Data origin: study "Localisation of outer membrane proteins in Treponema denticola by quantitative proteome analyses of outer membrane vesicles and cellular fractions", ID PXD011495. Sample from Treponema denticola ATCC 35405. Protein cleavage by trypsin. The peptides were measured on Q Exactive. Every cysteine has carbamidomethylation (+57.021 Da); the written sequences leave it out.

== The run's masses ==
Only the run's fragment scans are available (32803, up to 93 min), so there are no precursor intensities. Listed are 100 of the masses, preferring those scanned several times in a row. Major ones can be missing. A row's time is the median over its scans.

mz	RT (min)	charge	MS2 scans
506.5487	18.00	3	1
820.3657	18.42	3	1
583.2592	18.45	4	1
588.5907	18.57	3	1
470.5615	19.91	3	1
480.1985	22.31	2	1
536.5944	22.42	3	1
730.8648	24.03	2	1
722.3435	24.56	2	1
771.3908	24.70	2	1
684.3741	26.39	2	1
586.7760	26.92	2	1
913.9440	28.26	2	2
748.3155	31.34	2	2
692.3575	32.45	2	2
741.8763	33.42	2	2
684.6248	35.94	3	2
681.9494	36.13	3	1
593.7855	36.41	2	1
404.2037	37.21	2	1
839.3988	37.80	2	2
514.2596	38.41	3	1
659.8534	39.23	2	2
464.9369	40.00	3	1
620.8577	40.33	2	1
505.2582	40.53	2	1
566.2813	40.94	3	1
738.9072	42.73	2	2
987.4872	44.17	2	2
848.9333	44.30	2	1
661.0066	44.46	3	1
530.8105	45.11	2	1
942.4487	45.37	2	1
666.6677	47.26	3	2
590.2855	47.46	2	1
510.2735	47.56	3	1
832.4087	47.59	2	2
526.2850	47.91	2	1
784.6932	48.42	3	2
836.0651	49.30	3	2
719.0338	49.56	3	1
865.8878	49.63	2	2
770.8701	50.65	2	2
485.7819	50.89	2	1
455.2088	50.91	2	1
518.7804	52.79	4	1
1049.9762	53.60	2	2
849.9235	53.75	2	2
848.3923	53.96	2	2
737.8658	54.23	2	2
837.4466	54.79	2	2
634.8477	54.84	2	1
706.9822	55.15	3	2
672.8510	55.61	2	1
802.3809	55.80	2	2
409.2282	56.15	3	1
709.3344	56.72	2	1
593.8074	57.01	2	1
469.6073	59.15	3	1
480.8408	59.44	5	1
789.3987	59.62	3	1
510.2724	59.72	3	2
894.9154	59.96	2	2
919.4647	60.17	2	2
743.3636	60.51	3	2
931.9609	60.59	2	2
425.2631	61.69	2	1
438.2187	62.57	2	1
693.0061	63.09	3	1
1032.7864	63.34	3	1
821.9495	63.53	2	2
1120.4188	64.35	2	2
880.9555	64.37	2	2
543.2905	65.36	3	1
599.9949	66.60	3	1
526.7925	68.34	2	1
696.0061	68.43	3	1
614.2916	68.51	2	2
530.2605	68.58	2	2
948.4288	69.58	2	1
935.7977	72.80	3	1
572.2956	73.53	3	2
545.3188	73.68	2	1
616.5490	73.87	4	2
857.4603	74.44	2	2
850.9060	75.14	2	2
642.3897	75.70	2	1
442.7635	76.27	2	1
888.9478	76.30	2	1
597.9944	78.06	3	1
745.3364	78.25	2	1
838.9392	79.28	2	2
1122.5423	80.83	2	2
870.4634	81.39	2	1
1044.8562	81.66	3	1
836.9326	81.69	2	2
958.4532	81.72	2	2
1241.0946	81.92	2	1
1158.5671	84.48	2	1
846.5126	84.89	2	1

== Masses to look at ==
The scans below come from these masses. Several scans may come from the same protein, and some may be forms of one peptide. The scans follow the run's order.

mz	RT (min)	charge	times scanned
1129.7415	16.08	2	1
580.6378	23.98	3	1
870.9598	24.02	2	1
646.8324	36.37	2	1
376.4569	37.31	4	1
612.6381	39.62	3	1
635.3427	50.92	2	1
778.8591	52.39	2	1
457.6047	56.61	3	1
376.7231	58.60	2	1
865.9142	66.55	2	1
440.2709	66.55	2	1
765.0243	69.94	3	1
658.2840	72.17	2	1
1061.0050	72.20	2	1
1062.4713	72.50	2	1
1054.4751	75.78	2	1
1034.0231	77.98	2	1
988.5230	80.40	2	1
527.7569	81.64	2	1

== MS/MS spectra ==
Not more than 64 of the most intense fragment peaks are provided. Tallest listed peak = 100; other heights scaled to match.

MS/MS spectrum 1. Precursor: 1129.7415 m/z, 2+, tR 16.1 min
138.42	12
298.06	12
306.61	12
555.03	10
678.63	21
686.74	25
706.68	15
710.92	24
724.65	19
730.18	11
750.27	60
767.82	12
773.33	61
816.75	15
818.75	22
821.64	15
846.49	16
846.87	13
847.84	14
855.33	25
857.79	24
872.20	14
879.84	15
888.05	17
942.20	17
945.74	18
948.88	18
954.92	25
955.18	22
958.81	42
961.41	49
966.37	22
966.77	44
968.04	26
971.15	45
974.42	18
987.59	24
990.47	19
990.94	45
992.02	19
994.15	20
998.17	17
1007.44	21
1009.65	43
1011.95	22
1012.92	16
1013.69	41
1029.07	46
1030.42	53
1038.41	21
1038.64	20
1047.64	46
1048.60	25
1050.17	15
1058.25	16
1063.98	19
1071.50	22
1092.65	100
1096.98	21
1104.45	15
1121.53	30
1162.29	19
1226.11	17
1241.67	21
Suggested sequence: not identified

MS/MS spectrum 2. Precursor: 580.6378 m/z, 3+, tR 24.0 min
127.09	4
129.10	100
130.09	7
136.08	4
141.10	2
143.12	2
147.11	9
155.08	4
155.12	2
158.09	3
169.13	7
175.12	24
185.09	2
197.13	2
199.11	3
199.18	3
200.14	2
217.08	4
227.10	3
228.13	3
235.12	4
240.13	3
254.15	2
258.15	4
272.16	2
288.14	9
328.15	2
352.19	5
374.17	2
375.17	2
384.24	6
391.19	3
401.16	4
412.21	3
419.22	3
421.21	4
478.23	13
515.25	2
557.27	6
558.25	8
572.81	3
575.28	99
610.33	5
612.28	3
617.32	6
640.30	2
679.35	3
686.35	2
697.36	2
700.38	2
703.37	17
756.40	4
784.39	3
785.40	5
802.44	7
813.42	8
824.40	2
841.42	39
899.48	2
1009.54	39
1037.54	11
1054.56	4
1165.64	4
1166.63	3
Suggested sequence: INRPESSGPVKPSSER
Confidence: very strong, 99%
Close rivals: -
From: L-fuculose phosphate aldolase, putative (TDE_0856, Q73PE3)
Fragment annotation:
127.09,internal GP-CO
155.08,internal GP
158.09,y1-NH3
169.13,internal PV-CO
175.12,y1
185.09,internal PS
197.13,internal PV
199.11,internal PE-CO
200.14,a2
217.08,internal ES
227.10,internal PE
228.13,b2
254.15,internal GPV
288.14,y5²⁺
352.19,y6²⁺
374.17,y3-NH3
384.24,b3
391.19,y3
401.16,internal PESS
412.21,b8-H2O²⁺
421.21,b8²⁺
478.23,y4
557.27,y5-H2O
558.25,y5-NH3
575.28,y5
610.33,b5
679.35,b6-H2O
686.35,y6-NH3
697.36,b6
703.37,y6
756.40,a7
784.39,b7
802.44,y7
813.42,a8
824.40,b8-NH3
841.42,b8
1009.54,a10
1037.54,b10

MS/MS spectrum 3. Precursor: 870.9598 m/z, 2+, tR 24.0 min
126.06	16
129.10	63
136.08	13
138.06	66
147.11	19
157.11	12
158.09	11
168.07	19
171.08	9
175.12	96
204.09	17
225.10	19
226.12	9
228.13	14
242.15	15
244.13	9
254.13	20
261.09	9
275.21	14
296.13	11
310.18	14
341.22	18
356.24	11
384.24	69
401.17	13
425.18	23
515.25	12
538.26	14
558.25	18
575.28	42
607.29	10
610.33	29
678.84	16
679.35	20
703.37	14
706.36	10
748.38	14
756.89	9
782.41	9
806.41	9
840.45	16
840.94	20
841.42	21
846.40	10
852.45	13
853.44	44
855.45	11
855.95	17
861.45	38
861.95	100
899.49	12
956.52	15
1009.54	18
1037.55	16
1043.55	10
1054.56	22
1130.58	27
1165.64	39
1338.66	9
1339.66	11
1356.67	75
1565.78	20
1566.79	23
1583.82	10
Suggested sequence: INRPESSGPVKPSSER with an M+1 precursor
Confidence: very strong, 99%
Close rivals: -
From: L-fuculose phosphate aldolase, putative (TDE_0856, Q73PE3)
Fragment annotation:
157.11,y1-H2O
158.09,y1-NH3
175.12,y1
228.13,b2
356.24,a3
384.24,b3
401.17,internal PESS
558.25,y5-NH3
575.28,y5
610.33,b5
678.84,y13²⁺
679.35,b6-H2O
703.37,y6
748.38,y14-NH3²⁺
756.89,y14²⁺
841.42,b8
861.45,precursor-H2O²⁺
861.95,precursor-NH3²⁺
899.49,y8
956.52,y9
1009.54,a10
1037.55,b10
1043.55,y10
1130.58,y11
1165.64,b11
1338.66,y13-H2O
1339.66,y13-NH3
1356.67,y13
1565.78,b15
1566.79,b15 isotope

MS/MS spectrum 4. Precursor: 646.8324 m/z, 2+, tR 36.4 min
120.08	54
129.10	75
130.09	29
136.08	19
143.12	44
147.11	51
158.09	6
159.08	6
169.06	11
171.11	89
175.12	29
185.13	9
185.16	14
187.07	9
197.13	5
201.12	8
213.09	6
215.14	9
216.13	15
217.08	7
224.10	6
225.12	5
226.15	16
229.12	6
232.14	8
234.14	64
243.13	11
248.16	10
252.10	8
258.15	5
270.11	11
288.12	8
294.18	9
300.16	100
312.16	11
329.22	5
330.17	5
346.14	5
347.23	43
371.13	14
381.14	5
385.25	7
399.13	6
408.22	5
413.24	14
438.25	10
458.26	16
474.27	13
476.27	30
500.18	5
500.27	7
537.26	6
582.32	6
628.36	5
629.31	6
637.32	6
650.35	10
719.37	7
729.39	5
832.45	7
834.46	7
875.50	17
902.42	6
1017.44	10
Suggested sequence: EGTEPKLENFK with an M+1 precursor
Confidence: very strong, 99%
Close rivals: -
From: Conserved domain protein (TDE_0098, Q73RJ0)
Fragment annotation:
120.08,imm. F
129.10,y1-H2O
130.09,y1-NH3
147.11,y1
159.08,a2
169.06,b2-H2O
187.07,b2
270.11,b3-H2O
288.12,b3
294.18,y2
408.22,y3
438.25,y7²⁺
537.26,y4
582.32,internal PKLEN
650.35,y5
729.39,internal PKLENF
875.50,y7

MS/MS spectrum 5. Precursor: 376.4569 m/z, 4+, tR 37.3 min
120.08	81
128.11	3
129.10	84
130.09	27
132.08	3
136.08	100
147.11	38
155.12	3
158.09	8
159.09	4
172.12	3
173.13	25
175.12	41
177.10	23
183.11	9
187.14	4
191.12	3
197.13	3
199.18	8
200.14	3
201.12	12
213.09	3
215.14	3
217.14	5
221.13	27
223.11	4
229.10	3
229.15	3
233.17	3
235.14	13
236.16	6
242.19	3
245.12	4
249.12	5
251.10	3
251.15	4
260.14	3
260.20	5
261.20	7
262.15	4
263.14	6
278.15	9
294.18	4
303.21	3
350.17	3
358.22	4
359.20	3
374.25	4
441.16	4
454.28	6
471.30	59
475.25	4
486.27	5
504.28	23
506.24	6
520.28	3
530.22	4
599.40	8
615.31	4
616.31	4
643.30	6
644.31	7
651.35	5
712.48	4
Suggested sequence: unassigned

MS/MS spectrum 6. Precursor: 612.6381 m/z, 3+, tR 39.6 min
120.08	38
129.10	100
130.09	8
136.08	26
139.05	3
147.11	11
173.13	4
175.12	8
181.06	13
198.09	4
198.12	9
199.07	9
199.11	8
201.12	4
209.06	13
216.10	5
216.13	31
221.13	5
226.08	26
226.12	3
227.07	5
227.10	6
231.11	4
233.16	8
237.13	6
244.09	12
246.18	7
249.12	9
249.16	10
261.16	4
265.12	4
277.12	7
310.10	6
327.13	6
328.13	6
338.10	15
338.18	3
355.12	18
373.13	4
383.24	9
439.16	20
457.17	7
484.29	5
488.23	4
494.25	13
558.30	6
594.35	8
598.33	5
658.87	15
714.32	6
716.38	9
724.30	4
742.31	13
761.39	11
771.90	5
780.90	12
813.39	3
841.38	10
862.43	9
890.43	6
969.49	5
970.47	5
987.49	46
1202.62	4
Suggested sequence: unidentified

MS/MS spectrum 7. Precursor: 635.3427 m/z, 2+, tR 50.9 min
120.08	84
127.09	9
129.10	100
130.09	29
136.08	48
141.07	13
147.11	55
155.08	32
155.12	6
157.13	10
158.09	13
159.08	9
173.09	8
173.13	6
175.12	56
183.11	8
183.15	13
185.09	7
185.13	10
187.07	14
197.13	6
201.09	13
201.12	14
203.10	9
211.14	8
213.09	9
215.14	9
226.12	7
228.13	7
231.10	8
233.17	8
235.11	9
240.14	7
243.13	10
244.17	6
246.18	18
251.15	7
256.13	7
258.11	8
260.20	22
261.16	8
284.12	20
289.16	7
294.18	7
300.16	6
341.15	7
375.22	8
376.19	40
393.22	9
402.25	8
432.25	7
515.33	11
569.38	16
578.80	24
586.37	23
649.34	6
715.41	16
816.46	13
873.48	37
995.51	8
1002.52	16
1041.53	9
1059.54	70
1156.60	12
Suggested sequence: IPGEGTEALINR
Confidence: very strong, 99%
Close rivals: -
From: Cholinephosphate cytidylyltransferase/choline kinase (TDE_1260, Q73N95)
Fragment annotation:
158.09,y1-NH3
175.12,y1
183.15,a2
211.14,b2
284.12,internal PGE
289.16,y2
341.15,internal PGEG
402.25,y3
515.33,y4
578.80,y11²⁺
586.37,y5
715.41,y6
816.46,y7
873.48,y8
1002.52,y9
1041.53,y10-H2O
1059.54,y10
1156.60,y11

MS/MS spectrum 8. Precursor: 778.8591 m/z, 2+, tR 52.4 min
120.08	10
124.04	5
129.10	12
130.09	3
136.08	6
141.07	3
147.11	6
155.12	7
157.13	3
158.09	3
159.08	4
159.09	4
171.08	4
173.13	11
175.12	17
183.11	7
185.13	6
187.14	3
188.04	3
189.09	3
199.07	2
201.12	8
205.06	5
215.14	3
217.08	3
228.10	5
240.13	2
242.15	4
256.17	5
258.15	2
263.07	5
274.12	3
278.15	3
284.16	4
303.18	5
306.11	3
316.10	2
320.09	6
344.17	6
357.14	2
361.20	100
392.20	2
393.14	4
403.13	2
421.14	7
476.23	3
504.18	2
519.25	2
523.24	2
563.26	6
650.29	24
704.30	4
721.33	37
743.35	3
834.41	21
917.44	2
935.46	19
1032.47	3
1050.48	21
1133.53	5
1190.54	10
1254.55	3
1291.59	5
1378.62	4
Suggested sequence: no peptide assigned

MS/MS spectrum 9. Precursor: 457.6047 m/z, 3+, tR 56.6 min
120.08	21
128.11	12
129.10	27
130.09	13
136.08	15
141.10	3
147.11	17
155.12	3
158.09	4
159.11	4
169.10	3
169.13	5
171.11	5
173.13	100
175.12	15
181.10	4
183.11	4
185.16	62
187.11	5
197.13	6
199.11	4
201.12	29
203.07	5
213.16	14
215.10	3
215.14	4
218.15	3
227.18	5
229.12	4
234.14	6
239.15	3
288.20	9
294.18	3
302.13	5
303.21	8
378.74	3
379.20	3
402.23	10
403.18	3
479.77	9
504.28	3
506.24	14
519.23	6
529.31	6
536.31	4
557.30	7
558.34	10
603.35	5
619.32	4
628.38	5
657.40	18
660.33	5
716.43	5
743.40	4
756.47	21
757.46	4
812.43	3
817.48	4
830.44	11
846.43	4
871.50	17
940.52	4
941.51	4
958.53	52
Suggested sequence: LVSLSDVVRPASK
Confidence: very strong, 99%
Close rivals: -
From: Conserved domain protein (TDE_0098, Q73RJ0)
Fragment annotation:
129.10,y1-H2O
130.09,y1-NH3
147.11,y1
185.16,a2
213.16,b2
234.14,y2
302.13,internal SDV
378.74,y7²⁺
402.23,y4
403.18,internal SLSD
479.77,y9²⁺
536.31,y10²⁺
558.34,y5
657.40,y6
756.47,y7
871.50,y8
940.52,y9-H2O
941.51,y9-NH3
958.53,y9

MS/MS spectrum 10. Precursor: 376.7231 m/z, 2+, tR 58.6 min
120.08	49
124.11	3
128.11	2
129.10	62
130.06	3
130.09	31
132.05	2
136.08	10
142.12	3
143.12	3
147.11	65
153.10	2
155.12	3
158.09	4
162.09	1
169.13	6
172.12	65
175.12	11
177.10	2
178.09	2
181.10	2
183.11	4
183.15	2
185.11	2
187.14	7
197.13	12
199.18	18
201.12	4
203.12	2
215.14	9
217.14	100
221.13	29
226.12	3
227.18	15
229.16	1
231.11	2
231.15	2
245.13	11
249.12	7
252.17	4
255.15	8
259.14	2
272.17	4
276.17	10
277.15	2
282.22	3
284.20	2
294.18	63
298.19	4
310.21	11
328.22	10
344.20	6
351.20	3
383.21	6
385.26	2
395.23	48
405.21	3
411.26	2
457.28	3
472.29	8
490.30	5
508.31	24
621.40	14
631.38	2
Suggested sequence: no reliable match

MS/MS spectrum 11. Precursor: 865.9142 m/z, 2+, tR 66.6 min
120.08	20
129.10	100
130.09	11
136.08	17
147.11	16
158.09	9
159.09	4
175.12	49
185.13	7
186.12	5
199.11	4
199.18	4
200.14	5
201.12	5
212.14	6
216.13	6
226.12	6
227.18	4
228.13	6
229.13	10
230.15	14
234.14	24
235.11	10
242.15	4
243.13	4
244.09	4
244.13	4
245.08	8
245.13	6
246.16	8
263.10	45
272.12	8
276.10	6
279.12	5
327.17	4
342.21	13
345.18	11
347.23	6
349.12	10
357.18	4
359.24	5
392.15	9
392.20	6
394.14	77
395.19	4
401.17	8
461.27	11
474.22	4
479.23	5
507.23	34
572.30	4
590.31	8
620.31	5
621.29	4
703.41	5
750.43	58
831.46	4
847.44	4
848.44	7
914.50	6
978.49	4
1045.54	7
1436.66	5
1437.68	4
Suggested sequence: none found

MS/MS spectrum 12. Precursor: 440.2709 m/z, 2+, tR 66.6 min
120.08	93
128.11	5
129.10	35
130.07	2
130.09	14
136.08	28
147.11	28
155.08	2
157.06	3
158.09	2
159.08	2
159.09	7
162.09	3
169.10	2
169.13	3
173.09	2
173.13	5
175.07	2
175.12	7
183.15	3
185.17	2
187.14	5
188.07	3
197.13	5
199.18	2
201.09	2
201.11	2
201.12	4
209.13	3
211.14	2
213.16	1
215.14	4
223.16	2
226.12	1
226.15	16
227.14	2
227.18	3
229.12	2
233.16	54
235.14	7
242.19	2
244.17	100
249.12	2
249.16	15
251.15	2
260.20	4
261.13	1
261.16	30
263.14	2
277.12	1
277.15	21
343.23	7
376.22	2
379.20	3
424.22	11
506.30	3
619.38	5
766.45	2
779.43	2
Suggested sequence: LFIYVPK
Confidence: very strong, 99%
Close rivals: -
From: Adhesin domain-containing protein (TDE_2316, Q73KA3)
Fragment annotation:
120.08,imm. F
129.10,y1-H2O
130.09,y1-NH3
136.08,imm. Y
147.11,y1
169.13,internal VP-CO
197.13,internal VP
226.15,y2-H2O
227.14,y2-NH3
233.16,a2
235.14,internal YV-CO
244.17,y2
249.16,internal IY-CO
261.16,b2
263.14,internal YV
277.15,internal IY
343.23,y3
376.22,internal IYV
424.22,internal FIY
506.30,y4
619.38,y5
766.45,y6

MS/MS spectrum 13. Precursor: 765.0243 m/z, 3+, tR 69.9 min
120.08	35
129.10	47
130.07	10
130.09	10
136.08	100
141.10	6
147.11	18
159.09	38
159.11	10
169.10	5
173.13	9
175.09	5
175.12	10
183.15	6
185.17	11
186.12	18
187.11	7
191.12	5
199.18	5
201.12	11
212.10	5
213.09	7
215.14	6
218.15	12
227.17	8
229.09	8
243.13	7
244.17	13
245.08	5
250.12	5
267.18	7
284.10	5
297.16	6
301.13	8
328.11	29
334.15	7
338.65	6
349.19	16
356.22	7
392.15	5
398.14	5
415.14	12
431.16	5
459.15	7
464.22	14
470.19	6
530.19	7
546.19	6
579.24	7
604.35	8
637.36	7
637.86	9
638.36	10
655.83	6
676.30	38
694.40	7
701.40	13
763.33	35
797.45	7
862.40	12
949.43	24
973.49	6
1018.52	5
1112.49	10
Suggested sequence: GKVTAFWNNYYSVSPDDMAK
Confidence: very strong, 99%
Close rivals: -
From: Conserved domain protein (TDE_0098, Q73RJ0)
Fragment annotation:
120.08,imm. F
129.10,y1-H2O
130.09,y1-NH3
136.08,imm. Y
147.11,y1
159.09,imm. W
159.11,internal SV-CO
169.10,b2-NH3
186.12,b2
187.11,internal SV
201.12,y2-NH3
213.09,internal PD
218.15,y2
229.09,internal NN
267.18,b3-H2O
301.13,internal WN
328.11,internal PDD
334.15,internal FW
338.65,y6²⁺
349.19,y3
392.15,internal NNY
459.15,internal PDDM
464.22,y4
530.19,internal PDDMA
579.24,y5
604.35,b6
676.30,y6
763.33,y7
862.40,y8
949.43,y9
1018.52,b9
1112.49,y10

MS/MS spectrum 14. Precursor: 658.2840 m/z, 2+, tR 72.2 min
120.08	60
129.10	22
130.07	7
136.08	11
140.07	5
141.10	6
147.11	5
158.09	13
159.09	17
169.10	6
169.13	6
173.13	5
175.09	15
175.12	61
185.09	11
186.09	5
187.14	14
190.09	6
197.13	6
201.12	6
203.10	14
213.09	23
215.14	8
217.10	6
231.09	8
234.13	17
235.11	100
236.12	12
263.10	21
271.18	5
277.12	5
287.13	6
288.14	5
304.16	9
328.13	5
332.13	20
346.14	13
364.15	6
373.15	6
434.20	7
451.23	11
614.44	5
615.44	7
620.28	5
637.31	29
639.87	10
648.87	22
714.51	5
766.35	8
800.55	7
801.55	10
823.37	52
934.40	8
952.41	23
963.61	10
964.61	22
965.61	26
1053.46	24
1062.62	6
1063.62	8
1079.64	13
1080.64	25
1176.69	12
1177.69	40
Suggested sequence: DFTEGEWFER
Confidence: very strong, 99%
Close rivals: -
From: Methyltransferase domain-containing protein (TDE_2499, Q73JT6)
Fragment annotation:
120.08,imm. F
158.09,y1-NH3
159.09,imm. W
175.12,y1
235.11,a2
263.10,b2
277.12,internal FE
287.13,y2-NH3
304.16,y2
346.14,b3-H2O
364.15,b3
373.15,internal GEW
434.20,y3-NH3
451.23,y3
620.28,y4-NH3
637.31,y4
766.35,y5
823.37,y6
934.40,y7-H2O
952.41,y7
1053.46,y8

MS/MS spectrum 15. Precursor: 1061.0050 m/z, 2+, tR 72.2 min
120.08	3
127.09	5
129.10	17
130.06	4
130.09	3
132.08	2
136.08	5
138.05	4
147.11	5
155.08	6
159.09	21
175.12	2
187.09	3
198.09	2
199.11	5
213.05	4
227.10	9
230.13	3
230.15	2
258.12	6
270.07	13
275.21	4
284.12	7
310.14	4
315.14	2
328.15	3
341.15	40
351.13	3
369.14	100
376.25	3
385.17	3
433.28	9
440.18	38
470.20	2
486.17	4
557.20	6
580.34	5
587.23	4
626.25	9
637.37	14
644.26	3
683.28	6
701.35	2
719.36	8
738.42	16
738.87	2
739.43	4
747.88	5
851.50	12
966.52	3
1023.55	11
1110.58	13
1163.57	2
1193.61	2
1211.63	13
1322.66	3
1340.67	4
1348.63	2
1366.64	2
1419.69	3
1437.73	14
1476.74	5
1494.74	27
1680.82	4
Suggested sequence: none found

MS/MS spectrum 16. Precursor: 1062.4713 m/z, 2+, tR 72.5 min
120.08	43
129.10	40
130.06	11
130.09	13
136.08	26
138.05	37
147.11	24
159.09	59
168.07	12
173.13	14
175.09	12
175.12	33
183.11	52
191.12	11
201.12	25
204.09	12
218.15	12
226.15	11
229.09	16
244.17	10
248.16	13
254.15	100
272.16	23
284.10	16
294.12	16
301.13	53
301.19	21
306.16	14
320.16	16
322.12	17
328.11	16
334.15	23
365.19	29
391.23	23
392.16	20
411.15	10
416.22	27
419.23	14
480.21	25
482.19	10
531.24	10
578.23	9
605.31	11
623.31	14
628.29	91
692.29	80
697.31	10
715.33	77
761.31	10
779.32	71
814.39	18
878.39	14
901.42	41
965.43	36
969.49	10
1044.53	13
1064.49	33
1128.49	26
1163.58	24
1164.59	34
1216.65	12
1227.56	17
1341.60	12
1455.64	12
Suggested sequence: VTAFWNNYYSVSPDDM[Oxidation]AK
Confidence: very strong, 99%
Close rivals: -
From: Conserved domain protein (TDE_0098, Q73RJ0)
Fragment annotation:
120.08,imm. F
129.10,y1-H2O
130.09,y1-NH3
136.08,imm. Y
147.11,y1
159.09,imm. W
173.13,a2
183.11,b2-H2O
201.12,b2
218.15,y2
229.09,internal NN
244.17,a3
254.15,b3-H2O
272.16,b3
301.13,internal WN
301.19,y3-CH4SO
306.16,internal FW-CO
320.16,internal TAF
328.11,internal PDD
334.15,internal FW
365.19,y3
391.23,a4
392.16,internal NNY
416.22,y4-CH4SO
419.23,b4
480.21,y4
531.24,y5-CH4SO
605.31,b5
628.29,y6-CH4SO
692.29,y6
715.33,y7-CH4SO
761.31,y7-H2O
779.32,y7
814.39,y8-CH4SO
878.39,y8
901.42,y9-CH4SO
965.43,y9
1064.49,y10-CH4SO
1128.49,y10
1227.56,y11-CH4SO
1341.60,y12-CH4SO
1455.64,y13-CH4SO

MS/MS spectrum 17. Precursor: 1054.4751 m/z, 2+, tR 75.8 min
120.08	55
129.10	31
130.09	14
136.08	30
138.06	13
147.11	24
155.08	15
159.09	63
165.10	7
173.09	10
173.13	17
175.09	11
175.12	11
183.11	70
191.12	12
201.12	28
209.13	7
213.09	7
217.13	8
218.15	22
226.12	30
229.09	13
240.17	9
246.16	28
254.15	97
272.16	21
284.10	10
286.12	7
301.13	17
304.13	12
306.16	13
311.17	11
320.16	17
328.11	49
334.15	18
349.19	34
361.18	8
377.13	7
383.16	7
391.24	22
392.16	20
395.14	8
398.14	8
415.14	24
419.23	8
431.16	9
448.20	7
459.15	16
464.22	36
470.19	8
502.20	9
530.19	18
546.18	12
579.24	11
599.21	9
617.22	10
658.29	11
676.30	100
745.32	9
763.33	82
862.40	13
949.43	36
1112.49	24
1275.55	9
Relative to scan 16, this peptide measures about 15.99 Da lighter. Shared peaks include scan 16's b2, b3, b4, y1 and y2. Shifted by that mass: scan 16's y3 to 349.19, y4 to 464.22, y6 to 676.30, y7 to 763.33, y8 to 862.40.
Suggested sequence: VTAFWNNYYSVSPDDMAK
Confidence: very strong, 99%
Close rivals: -
From: Conserved domain protein (TDE_0098, Q73RJ0)
Fragment annotation:
120.08,imm. F
129.10,y1-H2O
130.09,y1-NH3
136.08,imm. Y
147.11,y1
155.08,internal TA-H2O
159.09,imm. W
173.09,internal TA
173.13,a2
183.11,b2-H2O
201.12,b2
213.09,internal PD
218.15,y2
229.09,internal NN
254.15,b3-H2O
272.16,b3
301.13,internal WN
306.16,internal FW-CO
320.16,internal TAF
328.11,internal PDD
334.15,internal FW
349.19,y3
391.24,a4
392.16,internal NNY
419.23,b4
448.20,internal FWN
459.15,internal PDDM
464.22,y4
530.19,internal PDDMA
579.24,y5
658.29,y6-H2O
676.30,y6
745.32,y7-H2O
763.33,y7
862.40,y8
949.43,y9
1112.49,y10
1275.55,y11

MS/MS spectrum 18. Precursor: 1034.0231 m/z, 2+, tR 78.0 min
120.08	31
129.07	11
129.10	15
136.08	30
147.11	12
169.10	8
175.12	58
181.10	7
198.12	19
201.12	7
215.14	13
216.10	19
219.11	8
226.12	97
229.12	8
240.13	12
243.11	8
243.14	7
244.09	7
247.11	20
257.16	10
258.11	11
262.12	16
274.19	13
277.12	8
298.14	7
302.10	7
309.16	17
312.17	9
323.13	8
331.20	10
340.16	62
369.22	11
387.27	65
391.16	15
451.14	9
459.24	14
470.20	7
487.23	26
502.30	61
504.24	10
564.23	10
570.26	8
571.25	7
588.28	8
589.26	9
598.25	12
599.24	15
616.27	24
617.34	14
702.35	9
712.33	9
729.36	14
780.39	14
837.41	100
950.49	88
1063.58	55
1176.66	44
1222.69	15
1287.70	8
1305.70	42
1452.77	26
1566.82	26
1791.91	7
Suggested sequence: SSTPQNFELIIGYDDIVR
Confidence: very strong, 99%
Close rivals: -
From: Conserved domain protein (TDE_0098, Q73RJ0)
Fragment annotation:
120.08,imm. F
136.08,imm. Y
175.12,y1
198.12,internal PQ-CO
201.12,internal DI-CO
226.12,internal PQ
229.12,internal DI
243.11,internal QN
257.16,y2-NH3
258.11,b3-H2O
262.12,internal NF
274.19,y2
277.12,internal FE
340.16,internal PQN
387.27,y3
391.16,internal NFE
451.14,internal GYDD
487.23,internal PQNF
502.30,y4
504.24,internal NFEL
598.25,b6-NH3
616.27,internal PQNFE
729.36,internal PQNFEL
780.39,y6
837.41,y7
950.49,y8
1063.58,y9
1176.66,y10
1287.70,y11-H2O
1305.70,y11
1452.77,y12
1566.82,y13
1791.91,y15

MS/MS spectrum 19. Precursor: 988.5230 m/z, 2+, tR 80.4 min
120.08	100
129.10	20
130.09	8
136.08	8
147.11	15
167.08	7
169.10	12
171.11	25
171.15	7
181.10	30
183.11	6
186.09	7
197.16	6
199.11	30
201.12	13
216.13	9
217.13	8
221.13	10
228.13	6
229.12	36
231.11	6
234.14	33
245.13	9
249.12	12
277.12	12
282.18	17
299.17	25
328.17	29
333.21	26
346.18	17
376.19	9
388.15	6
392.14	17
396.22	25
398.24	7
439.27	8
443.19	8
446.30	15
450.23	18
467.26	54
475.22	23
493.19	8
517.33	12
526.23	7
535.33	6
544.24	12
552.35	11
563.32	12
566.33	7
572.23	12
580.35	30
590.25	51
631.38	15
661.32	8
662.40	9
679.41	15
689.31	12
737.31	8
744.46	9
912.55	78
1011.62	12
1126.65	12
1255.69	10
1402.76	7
Suggested sequence: IDFPTFEDVPALNAIVSK
Confidence: very strong, 99%
Close rivals: -
From: Conserved domain protein (TDE_0098, Q73RJ0)
Fragment annotation:
120.08,imm. F
129.10,y1-H2O
130.09,y1-NH3
147.11,y1
201.12,a2
216.13,y2-H2O
229.12,b2
234.14,y2
282.18,internal PAL
299.17,internal ALN
328.17,internal FPT-H2O
333.21,y3
346.18,internal FPT
376.19,b3
392.14,internal FED
396.22,internal PALN
398.24,internal NAIV
446.30,y4
467.26,internal PALNA
475.22,internal PTFE
493.19,internal TFED
517.33,y5
580.35,internal PALNAI
590.25,internal PTFED
631.38,y6
689.31,internal PTFEDV
744.46,y7
912.55,y9
1011.62,y10
1126.65,y11
1255.69,y12
1402.76,y13

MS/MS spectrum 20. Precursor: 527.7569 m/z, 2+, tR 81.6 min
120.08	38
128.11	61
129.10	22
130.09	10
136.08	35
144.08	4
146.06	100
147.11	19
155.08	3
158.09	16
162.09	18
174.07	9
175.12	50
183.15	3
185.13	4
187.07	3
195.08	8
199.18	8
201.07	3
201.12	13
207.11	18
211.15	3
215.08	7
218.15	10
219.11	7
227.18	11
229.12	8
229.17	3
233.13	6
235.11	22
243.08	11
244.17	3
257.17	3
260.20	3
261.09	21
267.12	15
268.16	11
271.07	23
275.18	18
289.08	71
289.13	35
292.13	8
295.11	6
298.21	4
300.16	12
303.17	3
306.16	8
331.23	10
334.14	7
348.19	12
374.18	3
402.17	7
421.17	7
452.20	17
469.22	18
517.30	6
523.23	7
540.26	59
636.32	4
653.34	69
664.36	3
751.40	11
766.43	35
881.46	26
Suggested sequence: no reliable match

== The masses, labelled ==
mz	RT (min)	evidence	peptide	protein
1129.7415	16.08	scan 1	unlabelled	-
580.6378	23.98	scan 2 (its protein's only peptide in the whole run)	INRPESSGPVKPSSER	L-fuculose phosphate aldolase, putative (Q73PE3) (rests on one peptide)
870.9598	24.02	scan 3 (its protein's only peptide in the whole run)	INRPESSGPVKPSSER with an M+1 precursor	L-fuculose phosphate aldolase, putative (Q73PE3) (rests on one peptide)
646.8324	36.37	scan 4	EGTEPKLENFK with an M+1 precursor	Conserved domain protein (Q73RJ0)
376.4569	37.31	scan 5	unlabelled	-
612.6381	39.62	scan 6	unlabelled	-
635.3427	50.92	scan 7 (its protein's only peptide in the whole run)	IPGEGTEALINR	Cholinephosphate cytidylyltransferase/choline kinase (Q73N95) (rests on one peptide)
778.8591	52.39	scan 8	unlabelled	-
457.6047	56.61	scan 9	LVSLSDVVRPASK	Conserved domain protein (Q73RJ0)
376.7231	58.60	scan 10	unlabelled	-
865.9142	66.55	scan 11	unlabelled	-
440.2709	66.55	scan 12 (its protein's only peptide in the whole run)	LFIYVPK	Adhesin domain-containing protein (Q73KA3) (rests on one peptide)
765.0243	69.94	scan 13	GKVTAFWNNYYSVSPDDMAK	Conserved domain protein (Q73RJ0)
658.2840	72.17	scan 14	DFTEGEWFER	Methyltransferase domain-containing protein (Q73JT6)
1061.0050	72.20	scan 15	unlabelled	-
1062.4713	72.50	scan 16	VTAFWNNYYSVSPDDM[Oxidation]AK	Conserved domain protein (Q73RJ0)
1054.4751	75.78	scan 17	VTAFWNNYYSVSPDDMAK	Conserved domain protein (Q73RJ0)
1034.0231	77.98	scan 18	SSTPQNFELIIGYDDIVR	Conserved domain protein (Q73RJ0)
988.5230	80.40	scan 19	IDFPTFEDVPALNAIVSK	Conserved domain protein (Q73RJ0)
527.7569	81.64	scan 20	unlabelled	-

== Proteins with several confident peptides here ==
- Scans 4, 9, 13, 16, 17, 18 and 19: 6 peptides of Conserved domain protein (TDE_0098, Q73RJ0). These scans cover residues 55-72, 76-113, 149-161 and 193-203 of its 239 residues.